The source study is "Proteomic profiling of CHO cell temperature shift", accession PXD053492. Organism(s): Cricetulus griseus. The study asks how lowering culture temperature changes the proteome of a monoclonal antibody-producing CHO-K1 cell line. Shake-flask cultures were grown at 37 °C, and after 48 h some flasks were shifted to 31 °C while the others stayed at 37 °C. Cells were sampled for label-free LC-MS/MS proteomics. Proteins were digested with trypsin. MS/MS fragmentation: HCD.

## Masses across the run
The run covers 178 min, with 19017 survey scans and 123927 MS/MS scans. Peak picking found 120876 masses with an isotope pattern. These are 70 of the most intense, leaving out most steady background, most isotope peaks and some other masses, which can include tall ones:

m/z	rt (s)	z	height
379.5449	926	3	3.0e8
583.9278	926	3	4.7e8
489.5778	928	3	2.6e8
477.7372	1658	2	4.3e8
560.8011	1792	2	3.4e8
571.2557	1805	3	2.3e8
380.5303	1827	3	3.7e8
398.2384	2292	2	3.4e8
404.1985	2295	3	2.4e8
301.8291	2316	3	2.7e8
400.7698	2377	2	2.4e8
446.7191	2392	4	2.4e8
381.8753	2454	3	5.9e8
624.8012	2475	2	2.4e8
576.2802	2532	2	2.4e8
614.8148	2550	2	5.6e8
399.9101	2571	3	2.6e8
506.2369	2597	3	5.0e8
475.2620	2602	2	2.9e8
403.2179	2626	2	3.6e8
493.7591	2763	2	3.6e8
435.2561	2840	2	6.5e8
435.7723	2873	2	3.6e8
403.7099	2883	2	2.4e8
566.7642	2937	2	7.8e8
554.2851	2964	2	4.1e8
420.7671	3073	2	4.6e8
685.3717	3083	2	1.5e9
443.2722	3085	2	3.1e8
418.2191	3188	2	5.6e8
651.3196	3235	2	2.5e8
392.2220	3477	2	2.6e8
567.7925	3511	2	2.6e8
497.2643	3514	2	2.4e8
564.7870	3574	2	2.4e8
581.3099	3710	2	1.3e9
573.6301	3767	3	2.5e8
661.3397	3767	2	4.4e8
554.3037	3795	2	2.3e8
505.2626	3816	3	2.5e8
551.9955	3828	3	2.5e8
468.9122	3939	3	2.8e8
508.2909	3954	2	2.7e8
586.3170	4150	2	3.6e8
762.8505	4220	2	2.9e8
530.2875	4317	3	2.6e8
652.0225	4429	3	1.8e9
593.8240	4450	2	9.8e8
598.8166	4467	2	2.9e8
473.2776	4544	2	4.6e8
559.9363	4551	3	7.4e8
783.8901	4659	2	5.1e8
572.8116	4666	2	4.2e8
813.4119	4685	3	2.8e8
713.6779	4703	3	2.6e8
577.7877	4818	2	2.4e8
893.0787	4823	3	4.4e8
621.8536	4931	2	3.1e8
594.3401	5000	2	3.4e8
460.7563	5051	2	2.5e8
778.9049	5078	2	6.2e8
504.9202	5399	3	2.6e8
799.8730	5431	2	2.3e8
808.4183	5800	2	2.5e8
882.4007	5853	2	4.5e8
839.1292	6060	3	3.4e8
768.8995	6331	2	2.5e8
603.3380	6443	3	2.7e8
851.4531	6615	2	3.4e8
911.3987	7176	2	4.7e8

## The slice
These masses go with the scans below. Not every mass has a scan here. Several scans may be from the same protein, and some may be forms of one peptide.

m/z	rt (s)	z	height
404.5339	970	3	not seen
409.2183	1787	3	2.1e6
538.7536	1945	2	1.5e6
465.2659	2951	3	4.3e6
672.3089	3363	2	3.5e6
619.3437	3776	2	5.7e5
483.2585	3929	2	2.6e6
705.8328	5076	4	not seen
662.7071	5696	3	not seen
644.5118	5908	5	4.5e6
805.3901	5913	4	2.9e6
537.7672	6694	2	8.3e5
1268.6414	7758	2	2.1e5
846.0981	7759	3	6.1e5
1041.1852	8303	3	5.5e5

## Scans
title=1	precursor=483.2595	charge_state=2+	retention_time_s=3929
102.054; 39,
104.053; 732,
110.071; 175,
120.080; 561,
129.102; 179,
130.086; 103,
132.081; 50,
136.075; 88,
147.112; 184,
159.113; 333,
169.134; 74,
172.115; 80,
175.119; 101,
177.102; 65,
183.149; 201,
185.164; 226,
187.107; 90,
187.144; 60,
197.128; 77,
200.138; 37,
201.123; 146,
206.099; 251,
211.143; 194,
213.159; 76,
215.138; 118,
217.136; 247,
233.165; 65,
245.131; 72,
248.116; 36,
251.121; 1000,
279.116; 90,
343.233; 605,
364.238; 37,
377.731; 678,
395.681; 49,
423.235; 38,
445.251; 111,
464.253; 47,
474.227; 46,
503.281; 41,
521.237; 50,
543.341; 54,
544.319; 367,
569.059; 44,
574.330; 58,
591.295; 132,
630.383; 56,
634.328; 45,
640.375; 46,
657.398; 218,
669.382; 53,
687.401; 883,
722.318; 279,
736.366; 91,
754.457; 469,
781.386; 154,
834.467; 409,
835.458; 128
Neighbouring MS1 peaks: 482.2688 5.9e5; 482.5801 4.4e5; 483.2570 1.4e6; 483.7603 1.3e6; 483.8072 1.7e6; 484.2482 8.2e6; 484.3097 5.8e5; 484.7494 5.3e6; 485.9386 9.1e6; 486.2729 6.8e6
ID: MFGSSLPVK, 99%
Peaks accounted for:
mz,ion
251.121,a2
687.401,y7
104.053,imm. M
343.233,y3
120.080,imm. F
834.467,y8
183.149,int LP-CO
211.143,int LP
147.112,y1
129.102,y1-H2O
201.123,int SL
130.086,y1-NH3
279.116,b2
197.128,int PV
169.134,int PV-CO
630.383,y6
Probable co-eluting peptide: LVPLVNGVR (2+), giving y1 175.119, b2 213.159, y4 445.251, y5 544.319, y6 657.398, y7 754.457

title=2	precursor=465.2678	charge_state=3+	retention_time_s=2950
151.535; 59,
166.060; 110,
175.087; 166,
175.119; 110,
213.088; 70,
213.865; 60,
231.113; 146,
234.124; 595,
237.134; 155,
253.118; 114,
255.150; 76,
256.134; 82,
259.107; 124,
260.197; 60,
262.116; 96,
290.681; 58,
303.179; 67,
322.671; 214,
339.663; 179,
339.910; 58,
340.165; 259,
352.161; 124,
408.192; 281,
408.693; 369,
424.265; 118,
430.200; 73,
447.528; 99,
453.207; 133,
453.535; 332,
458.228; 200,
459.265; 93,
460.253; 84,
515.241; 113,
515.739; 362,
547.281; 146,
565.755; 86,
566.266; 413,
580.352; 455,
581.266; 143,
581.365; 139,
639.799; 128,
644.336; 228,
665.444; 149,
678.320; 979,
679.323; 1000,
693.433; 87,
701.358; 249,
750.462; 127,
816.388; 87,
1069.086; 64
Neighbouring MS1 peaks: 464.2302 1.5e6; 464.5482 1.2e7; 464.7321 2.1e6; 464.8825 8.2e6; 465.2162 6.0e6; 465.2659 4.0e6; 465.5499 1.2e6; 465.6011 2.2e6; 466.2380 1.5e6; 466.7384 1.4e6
ID: RGPLVGIGPSSTPR, 99%
Peaks accounted for:
mz,ion
580.352,b6
701.358,y7
644.336,y6
322.671,y6^2
665.444,a7
547.281,y5
750.462,b8
424.265,b4
175.119,y1
459.265,precursor-H2O^3
693.433,b7
460.253,y4
290.681,b6^2

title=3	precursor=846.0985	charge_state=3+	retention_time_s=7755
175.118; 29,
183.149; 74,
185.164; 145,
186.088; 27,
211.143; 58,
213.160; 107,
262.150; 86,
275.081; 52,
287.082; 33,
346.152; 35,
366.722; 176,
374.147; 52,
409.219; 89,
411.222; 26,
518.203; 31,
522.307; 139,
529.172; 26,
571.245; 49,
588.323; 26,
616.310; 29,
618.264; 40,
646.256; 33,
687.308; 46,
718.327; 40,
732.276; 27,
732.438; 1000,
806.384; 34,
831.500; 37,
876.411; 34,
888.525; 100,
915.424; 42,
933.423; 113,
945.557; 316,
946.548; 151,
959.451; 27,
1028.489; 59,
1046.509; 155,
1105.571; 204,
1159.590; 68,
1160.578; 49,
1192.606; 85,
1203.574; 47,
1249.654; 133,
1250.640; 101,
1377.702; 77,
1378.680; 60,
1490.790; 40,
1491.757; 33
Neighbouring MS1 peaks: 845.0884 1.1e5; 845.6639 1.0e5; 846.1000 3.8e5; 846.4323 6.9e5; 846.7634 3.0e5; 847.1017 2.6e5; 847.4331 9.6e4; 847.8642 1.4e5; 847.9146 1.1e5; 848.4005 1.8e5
ID: IVFDTQGDGILGAGSC[+57.0215]GGVPILFSR, 99%
Peaks accounted for:
mz,ion
732.438,y6
945.557,y9
1105.571,y10
366.722,y6^2
1046.509,b10
185.164,a2
522.307,y4
1249.654,y12
933.423,b9
213.160,b2
888.525,y8
409.219,y3
262.150,y2
1192.606,y11
1377.702,y14
183.149,int PI-CO
1159.590,b11
1028.489,b10-H2O
211.143,int PI
275.081,int C[+57.0215]GG
374.147,int C[+57.0215]GGV
1203.574,y24-NH3^2
915.424,b9-H2O
1490.790,y15
831.500,y7
876.411,b8
616.310,y12-H2O^2
175.118,y1
186.088,int QG

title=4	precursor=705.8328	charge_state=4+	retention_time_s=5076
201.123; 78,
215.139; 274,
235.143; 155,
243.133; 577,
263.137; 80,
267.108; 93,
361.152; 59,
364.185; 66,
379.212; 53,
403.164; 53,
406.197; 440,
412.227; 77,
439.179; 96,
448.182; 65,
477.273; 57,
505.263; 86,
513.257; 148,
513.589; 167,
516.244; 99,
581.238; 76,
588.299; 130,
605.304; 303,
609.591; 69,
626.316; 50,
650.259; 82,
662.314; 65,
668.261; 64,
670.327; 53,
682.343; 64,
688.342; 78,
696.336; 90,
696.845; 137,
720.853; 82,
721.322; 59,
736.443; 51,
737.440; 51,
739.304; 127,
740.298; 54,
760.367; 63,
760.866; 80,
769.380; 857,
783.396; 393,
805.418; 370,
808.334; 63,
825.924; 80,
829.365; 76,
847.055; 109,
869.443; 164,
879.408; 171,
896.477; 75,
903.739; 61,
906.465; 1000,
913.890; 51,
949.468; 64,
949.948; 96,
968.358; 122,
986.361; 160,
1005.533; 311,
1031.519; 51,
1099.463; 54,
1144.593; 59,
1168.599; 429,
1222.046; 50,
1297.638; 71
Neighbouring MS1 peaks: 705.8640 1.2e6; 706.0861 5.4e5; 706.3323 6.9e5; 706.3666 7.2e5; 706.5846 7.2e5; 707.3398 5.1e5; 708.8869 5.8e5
ID: ALPPPC[+57.0215]ESAC[+57.0215]SLPTDVDKWFHHQK, 90%
Peaks accounted for:
mz,ion
769.380,y12^2
879.408,y22^3
513.589,y12^3 M+1
869.443,y14^2
513.257,y12^3
847.055,y21^3
720.853,y11^2
825.924,y13^2
760.866,y12-NH3^2
412.227,y3
581.238,int PPPC[+57.0215]E
949.468,y15^2
760.367,y12-H2O^2
361.152,int C[+57.0215]SL
670.327,y10^2

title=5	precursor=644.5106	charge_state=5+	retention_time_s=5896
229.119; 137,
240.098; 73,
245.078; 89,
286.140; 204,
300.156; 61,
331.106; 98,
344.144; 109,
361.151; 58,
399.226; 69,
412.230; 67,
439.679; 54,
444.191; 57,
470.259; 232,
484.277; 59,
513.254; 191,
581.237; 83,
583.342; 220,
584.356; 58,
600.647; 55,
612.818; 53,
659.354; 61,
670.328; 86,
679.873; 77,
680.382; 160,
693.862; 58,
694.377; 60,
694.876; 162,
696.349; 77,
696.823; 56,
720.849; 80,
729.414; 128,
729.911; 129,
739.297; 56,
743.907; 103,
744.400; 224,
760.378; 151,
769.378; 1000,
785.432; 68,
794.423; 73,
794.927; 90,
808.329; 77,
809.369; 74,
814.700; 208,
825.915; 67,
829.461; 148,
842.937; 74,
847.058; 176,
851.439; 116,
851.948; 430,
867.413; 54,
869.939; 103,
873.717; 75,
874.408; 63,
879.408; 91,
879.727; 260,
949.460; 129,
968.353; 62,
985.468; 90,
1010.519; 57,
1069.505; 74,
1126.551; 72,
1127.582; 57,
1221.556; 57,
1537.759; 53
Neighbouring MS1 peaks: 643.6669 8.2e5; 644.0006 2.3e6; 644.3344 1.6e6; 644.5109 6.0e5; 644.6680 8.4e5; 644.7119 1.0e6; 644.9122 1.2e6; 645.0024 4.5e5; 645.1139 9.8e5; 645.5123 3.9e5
Compared with scan 4, this peptide measures about 398.21 Da heavier. Recurring here: that scan's y10^2, y11^2, y12^2, y12^3, y13^2, y15^2, y21^3 and y22^3.
ID: AIVDALPPPC[+57.0215]ESAC[+57.0215]SLPTDVDKWFHHQK, 99%
Peaks accounted for:
mz,ion
769.378,y12^2
470.259,b5
583.342,b6
814.700,y20^3
286.140,int VDA
513.254,y12^3
847.058,y21^3
760.378,y12-H2O^2
949.460,y15^2
879.408,y22^3
670.328,y10^2
581.237,int PPPC[+57.0215]E
720.849,y11^2
696.349,y5
399.226,b4
412.230,y3
825.915,y13^2
300.156,int DAL
361.151,int C[+57.0215]SL
1221.556,y20^2
1010.519,y7
1537.759,y12
612.818,y9^2

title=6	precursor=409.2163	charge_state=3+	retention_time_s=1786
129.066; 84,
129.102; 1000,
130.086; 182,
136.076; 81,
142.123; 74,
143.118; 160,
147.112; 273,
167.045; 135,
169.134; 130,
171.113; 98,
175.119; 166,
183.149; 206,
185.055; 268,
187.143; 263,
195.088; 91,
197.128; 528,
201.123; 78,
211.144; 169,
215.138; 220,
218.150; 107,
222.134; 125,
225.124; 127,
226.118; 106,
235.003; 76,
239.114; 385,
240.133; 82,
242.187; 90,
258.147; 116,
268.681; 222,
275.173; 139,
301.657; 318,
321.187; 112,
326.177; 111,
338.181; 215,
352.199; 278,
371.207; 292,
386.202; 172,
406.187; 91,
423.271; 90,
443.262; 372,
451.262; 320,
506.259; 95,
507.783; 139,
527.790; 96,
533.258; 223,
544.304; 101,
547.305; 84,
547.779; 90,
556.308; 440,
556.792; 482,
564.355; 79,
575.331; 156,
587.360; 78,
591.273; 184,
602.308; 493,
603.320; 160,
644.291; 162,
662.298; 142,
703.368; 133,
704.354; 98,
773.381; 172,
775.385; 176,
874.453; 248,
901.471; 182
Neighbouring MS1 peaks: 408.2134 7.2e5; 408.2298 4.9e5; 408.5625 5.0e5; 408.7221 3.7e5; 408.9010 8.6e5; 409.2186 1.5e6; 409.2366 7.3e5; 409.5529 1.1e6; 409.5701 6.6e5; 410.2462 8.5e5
ID: LTHVLEEEQK, 99%
Peaks accounted for:
mz,ion
129.102,y1-H2O
197.128,b2-H2O
556.792,y9^2
451.262,b4
352.199,b3
147.112,y1
187.143,a2
874.453,y7
533.258,y4
215.138,b2
338.181,int THV
130.086,y1-NH3
775.385,y6
386.202,y3-H2O
644.291,y5-H2O
662.298,y5
275.173,y2
258.147,y2-NH3
506.259,y8^2
547.779,y9-H2O^2
423.271,a4
564.355,b5

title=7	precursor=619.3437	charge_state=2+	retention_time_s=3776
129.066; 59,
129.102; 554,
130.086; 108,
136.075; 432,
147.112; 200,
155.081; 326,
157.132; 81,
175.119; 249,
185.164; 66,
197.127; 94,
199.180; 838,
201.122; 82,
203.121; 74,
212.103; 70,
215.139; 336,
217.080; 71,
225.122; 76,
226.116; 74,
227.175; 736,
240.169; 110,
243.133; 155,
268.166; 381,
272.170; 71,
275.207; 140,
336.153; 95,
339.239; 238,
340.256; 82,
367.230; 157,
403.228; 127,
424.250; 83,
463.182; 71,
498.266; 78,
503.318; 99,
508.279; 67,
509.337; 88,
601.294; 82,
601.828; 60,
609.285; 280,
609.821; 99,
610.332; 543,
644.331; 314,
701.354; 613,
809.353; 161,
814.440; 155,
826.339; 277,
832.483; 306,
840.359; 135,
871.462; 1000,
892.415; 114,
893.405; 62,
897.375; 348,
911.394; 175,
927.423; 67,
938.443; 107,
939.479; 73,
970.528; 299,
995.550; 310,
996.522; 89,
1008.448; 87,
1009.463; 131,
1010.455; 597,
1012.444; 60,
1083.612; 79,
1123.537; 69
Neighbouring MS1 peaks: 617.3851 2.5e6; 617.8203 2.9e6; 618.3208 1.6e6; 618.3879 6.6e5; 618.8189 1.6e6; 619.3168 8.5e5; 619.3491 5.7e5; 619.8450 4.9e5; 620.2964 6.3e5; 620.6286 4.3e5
Against scan 2, the neutral mass is about 156.11 Da lighter. Recurring here: scan 2's y1, y6 and y7. Moved by the same mass: scan 2's b6 to 424.250 (b5 here).
ID: GPLVGIGPSSTPR, 99%
Peaks accounted for:
mz,ion
871.462,y9
701.354,y7
610.332,precursor-H2O^2
268.166,b3
155.081,b2
644.331,y6
970.528,y10
175.119,y1
339.239,a4
367.230,b4
814.440,y8
240.169,a3
424.250,b5
1083.612,y11
272.170,y2

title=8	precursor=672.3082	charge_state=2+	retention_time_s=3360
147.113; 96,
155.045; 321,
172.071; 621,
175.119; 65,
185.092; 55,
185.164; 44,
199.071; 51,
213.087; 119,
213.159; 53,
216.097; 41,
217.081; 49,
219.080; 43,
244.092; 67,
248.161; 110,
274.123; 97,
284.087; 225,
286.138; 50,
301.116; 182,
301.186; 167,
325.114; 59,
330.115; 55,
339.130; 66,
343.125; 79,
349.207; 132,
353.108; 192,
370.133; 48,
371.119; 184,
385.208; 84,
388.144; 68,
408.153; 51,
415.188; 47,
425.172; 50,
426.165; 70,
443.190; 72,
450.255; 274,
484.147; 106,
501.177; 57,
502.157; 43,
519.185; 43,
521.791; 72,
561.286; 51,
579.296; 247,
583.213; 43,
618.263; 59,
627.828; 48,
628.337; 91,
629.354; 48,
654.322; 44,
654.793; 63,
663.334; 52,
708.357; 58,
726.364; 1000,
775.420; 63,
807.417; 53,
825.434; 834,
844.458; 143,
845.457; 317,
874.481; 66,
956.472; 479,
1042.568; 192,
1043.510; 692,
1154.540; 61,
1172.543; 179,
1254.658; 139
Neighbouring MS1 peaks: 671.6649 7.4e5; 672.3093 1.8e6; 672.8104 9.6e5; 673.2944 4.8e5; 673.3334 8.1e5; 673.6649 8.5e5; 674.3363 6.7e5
ID: GNESMVFETTTK, 99%
Peaks accounted for:
mz,ion
726.364,y6
825.434,y7
1043.510,y9
172.071,b2
956.472,y8
155.045,b2-NH3
450.255,y4
579.296,y5
284.087,b3-NH3
371.119,b4-NH3
301.116,b3
1172.543,y10
349.207,y3
248.161,y2
147.113,y1
388.144,b4
244.092,int NE
1154.540,y10-H2O
618.263,b6
708.357,y6-H2O
501.177,b5-H2O
807.417,y7-H2O
199.071,int ES-H2O
561.286,y5-H2O
217.081,int ES
370.133,b4-H2O
519.185,b5
219.080,int SM
502.157,b5-NH3
216.097,int NE-CO

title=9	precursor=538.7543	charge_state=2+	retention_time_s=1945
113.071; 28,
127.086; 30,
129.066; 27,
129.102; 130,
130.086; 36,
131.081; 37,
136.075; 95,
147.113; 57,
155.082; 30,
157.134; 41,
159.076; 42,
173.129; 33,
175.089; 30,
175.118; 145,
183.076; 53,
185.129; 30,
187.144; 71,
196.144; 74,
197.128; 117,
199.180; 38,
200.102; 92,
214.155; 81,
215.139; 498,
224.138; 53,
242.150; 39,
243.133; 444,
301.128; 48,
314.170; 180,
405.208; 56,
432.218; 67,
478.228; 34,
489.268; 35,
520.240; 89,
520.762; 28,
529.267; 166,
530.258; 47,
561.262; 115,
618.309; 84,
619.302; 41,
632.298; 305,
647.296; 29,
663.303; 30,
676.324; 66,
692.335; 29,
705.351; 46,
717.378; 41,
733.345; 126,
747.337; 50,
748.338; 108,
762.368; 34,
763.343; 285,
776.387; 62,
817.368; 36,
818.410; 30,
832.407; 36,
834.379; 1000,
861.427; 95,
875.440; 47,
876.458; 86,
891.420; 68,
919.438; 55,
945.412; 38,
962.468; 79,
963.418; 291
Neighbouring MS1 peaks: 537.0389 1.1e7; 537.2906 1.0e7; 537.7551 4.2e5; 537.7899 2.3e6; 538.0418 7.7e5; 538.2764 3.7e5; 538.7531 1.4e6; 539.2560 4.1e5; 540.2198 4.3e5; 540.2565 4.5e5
ID: IEAMAEQER, 99%
Peaks accounted for:
mz,ion
834.379,y7
215.139,a2
243.133,b2
632.298,y5
963.418,y8
763.343,y6
314.170,b3
175.118,y1
561.262,y4
432.218,y3
945.412,y8-H2O

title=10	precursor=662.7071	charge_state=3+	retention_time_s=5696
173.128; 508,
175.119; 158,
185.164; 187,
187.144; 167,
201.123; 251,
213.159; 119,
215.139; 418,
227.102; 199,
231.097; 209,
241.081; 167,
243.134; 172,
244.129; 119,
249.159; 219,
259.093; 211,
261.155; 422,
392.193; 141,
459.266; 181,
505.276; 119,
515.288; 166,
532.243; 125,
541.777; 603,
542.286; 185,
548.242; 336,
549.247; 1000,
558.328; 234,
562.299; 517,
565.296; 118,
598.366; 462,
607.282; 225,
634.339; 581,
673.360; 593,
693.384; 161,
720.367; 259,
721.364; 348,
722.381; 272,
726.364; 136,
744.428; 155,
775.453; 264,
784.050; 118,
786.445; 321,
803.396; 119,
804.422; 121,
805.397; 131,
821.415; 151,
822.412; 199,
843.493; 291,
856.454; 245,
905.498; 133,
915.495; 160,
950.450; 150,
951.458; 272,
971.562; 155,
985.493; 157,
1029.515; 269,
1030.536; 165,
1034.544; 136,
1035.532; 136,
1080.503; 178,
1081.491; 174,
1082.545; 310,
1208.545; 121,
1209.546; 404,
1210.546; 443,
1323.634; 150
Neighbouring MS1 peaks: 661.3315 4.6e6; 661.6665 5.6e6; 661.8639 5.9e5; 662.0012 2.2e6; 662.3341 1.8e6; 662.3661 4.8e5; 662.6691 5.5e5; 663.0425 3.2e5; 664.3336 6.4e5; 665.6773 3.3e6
ID: LYKPEIVINELDVQVGR at M+1, 90%
Peaks accounted for:
mz,ion
673.360,y6
786.445,y7
843.493,b7
1029.515,y9
558.328,y5
249.159,a2
459.266,y4
915.495,y8
175.119,y1
744.428,b6
Probable co-eluting peptide: FRSDTITEEELVGLMNK (3+), giving y2 261.155, y3 392.193, y4 505.276, y5 562.299, b5 607.282, b6 720.367, b7 821.415, b8 950.450, b10 1208.545

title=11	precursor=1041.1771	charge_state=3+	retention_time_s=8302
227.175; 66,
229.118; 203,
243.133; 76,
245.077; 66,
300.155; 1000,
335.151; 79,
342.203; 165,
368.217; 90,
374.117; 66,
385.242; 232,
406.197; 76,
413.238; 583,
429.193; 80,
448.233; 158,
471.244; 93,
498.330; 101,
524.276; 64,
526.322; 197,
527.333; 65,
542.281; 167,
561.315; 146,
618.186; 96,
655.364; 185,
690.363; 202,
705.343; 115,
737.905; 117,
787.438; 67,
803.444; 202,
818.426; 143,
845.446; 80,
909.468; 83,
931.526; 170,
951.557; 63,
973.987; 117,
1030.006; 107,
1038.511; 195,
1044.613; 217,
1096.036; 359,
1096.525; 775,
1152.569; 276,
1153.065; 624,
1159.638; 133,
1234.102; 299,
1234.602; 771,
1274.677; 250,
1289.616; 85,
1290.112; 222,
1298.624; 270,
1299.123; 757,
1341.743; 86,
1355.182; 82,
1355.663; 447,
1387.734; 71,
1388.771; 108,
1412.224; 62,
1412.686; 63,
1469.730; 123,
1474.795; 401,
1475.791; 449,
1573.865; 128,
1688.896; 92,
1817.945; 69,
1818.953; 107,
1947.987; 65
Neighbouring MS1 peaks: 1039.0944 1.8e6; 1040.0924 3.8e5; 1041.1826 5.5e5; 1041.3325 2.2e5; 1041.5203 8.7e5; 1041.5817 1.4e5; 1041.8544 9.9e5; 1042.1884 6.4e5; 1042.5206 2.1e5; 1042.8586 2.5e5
ID: ALDLLEYIDEEEDVSIDDLKLEILC[+57.0215]R, 90%
Peaks accounted for:
mz,ion
300.155,b3
1234.602,y20^2 M+1
1299.123,y21^2 M+1
1153.065,y19^2 M+1
413.238,b4
1475.791,y12 M+1
1474.795,y12
1096.036,y18^2
1234.102,y20^2
1152.569,y19^2
1298.624,y21^2
1274.677,y10
385.242,a4
1290.112,y21-NH3^2
1044.613,y8
229.118,int LD
690.363,y5
803.444,y6
526.322,b5
1038.511,y17^2
655.364,b6
931.526,b8
342.203,int LDL
448.233,y3
561.315,y4
818.426,b7
1159.638,y9
1573.865,y13
973.987,y16^2
737.905,y12^2
1030.006,y17-NH3^2
1818.953,y15 M+1
498.330,a5
471.244,int DLLE
1688.896,y14
1289.616,y21-H2O^2
909.468,y15^2
1355.182,y22^2
335.151,y2
243.133,int LE
406.197,int LEY
1817.945,y15
787.438,y13^2
245.077,int DE
227.175,int LL
374.117,int DEE

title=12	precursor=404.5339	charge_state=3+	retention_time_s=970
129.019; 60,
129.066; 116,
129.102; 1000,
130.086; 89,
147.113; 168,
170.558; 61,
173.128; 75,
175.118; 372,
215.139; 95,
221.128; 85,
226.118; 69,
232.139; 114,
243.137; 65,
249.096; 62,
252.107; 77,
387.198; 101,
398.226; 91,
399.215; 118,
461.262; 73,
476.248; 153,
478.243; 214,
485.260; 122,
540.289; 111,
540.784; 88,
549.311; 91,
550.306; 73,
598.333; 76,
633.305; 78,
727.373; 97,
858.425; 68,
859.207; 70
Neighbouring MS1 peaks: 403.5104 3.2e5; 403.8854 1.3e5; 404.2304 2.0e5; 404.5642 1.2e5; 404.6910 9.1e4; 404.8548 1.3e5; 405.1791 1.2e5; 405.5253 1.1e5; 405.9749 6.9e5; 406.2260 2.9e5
ID: QQPPQSFSHR, 99%
Peaks accounted for:
mz,ion
175.118,y1
478.243,y8^2
399.215,y3
633.305,y5
858.425,y7

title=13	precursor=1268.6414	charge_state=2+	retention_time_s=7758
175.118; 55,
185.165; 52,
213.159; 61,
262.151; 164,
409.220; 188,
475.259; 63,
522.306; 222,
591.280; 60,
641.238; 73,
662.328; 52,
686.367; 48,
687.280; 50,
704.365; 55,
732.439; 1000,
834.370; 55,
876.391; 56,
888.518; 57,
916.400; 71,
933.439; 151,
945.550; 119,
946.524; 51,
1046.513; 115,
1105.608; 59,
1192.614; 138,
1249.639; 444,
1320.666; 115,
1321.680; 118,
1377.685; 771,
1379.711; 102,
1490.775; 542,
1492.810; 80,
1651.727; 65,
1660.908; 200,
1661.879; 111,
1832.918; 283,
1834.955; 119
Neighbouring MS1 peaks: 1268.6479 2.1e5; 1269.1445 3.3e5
The same neutral mass as scan 3, in a different charge state and at about the same time. The peaks in common include that scan's y4, y6, y8, y9, y11, y12, y14 and y15.
ID: IVFDTQGDGILGAGSC[+57.0215]GGVPILFSR, 99%
Peaks accounted for:
mz,ion
732.439,y6
1377.685,y14
1490.775,y15
1249.639,y12
1832.918,y19
522.306,y4
1660.908,y17
409.220,y3
262.151,y2
933.439,b9
1192.614,y11
945.550,y9
1321.680,y13 M+1
1046.513,b10
1320.666,y13
916.400,b9-NH3
475.259,b4
213.159,b2
888.518,y8
175.118,y1
704.365,b6
185.165,a2

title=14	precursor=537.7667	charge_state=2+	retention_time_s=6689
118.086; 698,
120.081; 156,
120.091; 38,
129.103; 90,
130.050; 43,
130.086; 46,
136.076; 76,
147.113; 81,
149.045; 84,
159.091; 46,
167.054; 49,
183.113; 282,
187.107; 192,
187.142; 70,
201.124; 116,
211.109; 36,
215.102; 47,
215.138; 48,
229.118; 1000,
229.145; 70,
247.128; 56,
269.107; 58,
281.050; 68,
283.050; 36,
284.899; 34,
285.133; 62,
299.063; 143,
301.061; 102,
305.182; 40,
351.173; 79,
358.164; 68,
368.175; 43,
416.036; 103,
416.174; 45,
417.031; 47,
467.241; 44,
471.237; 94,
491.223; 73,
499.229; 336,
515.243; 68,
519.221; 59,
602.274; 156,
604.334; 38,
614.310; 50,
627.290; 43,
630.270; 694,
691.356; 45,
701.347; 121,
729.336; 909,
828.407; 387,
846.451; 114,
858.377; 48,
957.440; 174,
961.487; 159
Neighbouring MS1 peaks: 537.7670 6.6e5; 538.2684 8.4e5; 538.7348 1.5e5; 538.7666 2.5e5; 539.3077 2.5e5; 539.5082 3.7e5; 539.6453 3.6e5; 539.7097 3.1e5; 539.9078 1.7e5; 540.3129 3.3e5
ID: DVFHMVVEV, 99%
Peaks accounted for:
mz,ion
229.118,y2-H2O
729.336,b6
118.086,y1
630.270,b5
828.407,b7
499.229,b4
187.107,a2
957.440,b8
120.081,imm. F
602.274,a5
701.347,a6
471.237,a4
515.243,int VFHM
285.133,int FH
269.107,int HM
247.128,y2
215.102,b2
416.174,int FHM
467.241,int HMVV
368.175,int HMV

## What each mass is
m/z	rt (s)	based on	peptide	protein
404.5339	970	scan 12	QQPPQSFSHR	Coq9
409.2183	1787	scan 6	LTHVLEEEQK	Coq9
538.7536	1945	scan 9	IEAMAEQER	Nup133
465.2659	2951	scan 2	RGPLVGIGPSSTPR	Nup133
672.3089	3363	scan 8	GNESMVFETTTK	Nup133
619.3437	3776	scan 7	GPLVGIGPSSTPR	Nup133
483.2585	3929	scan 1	MFGSSLPVK	Nup133
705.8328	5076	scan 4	ALPPPC[+57.0215]ESAC[+57.0215]SLPTDVDKWFHHQK	Ppa1
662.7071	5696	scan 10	LYKPEIVINELDVQVGR at M+1	-
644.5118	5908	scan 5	AIVDALPPPC[+57.0215]ESAC[+57.0215]SLPTDVDKWFHHQK	Ppa1
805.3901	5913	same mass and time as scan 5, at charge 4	AIVDALPPPC[+57.0215]ESAC[+57.0215]SLPTDVDKWFHHQK	Ppa1
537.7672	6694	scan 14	DVFHMVVEV	Ppa1
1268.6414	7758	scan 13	IVFDTQGDGILGAGSC[+57.0215]GGVPILFSR	Nup133
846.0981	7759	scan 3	IVFDTQGDGILGAGSC[+57.0215]GGVPILFSR	Nup133
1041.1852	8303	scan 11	ALDLLEYIDEEEDVSIDDLKLEILC[+57.0215]R	Nup133

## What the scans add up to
- Scans 1, 2, 3, 7, 8, 9, 11 and 13: 7 peptides of Nuclear pore complex protein Nup133 (Nup133, A0A8C2MEZ6). These scans cover residues 17-30, 82-90, 441-465, 497-508, 991-999 and 1050-1075 of its 1155 residues.
- Scans 4, 5 and 14: 3 peptides of inorganic diphosphatase (Ppa1, A0A9J7EWB5). These scans cover residues 42-50 and 261-288 of its 289 residues.
- Scans 6 and 12: 2 peptides of Ubiquinone biosynthesis protein (Coq9, A0A8C2M0P7). These scans cover residues 52-61 and 157-166 of its 318 residues.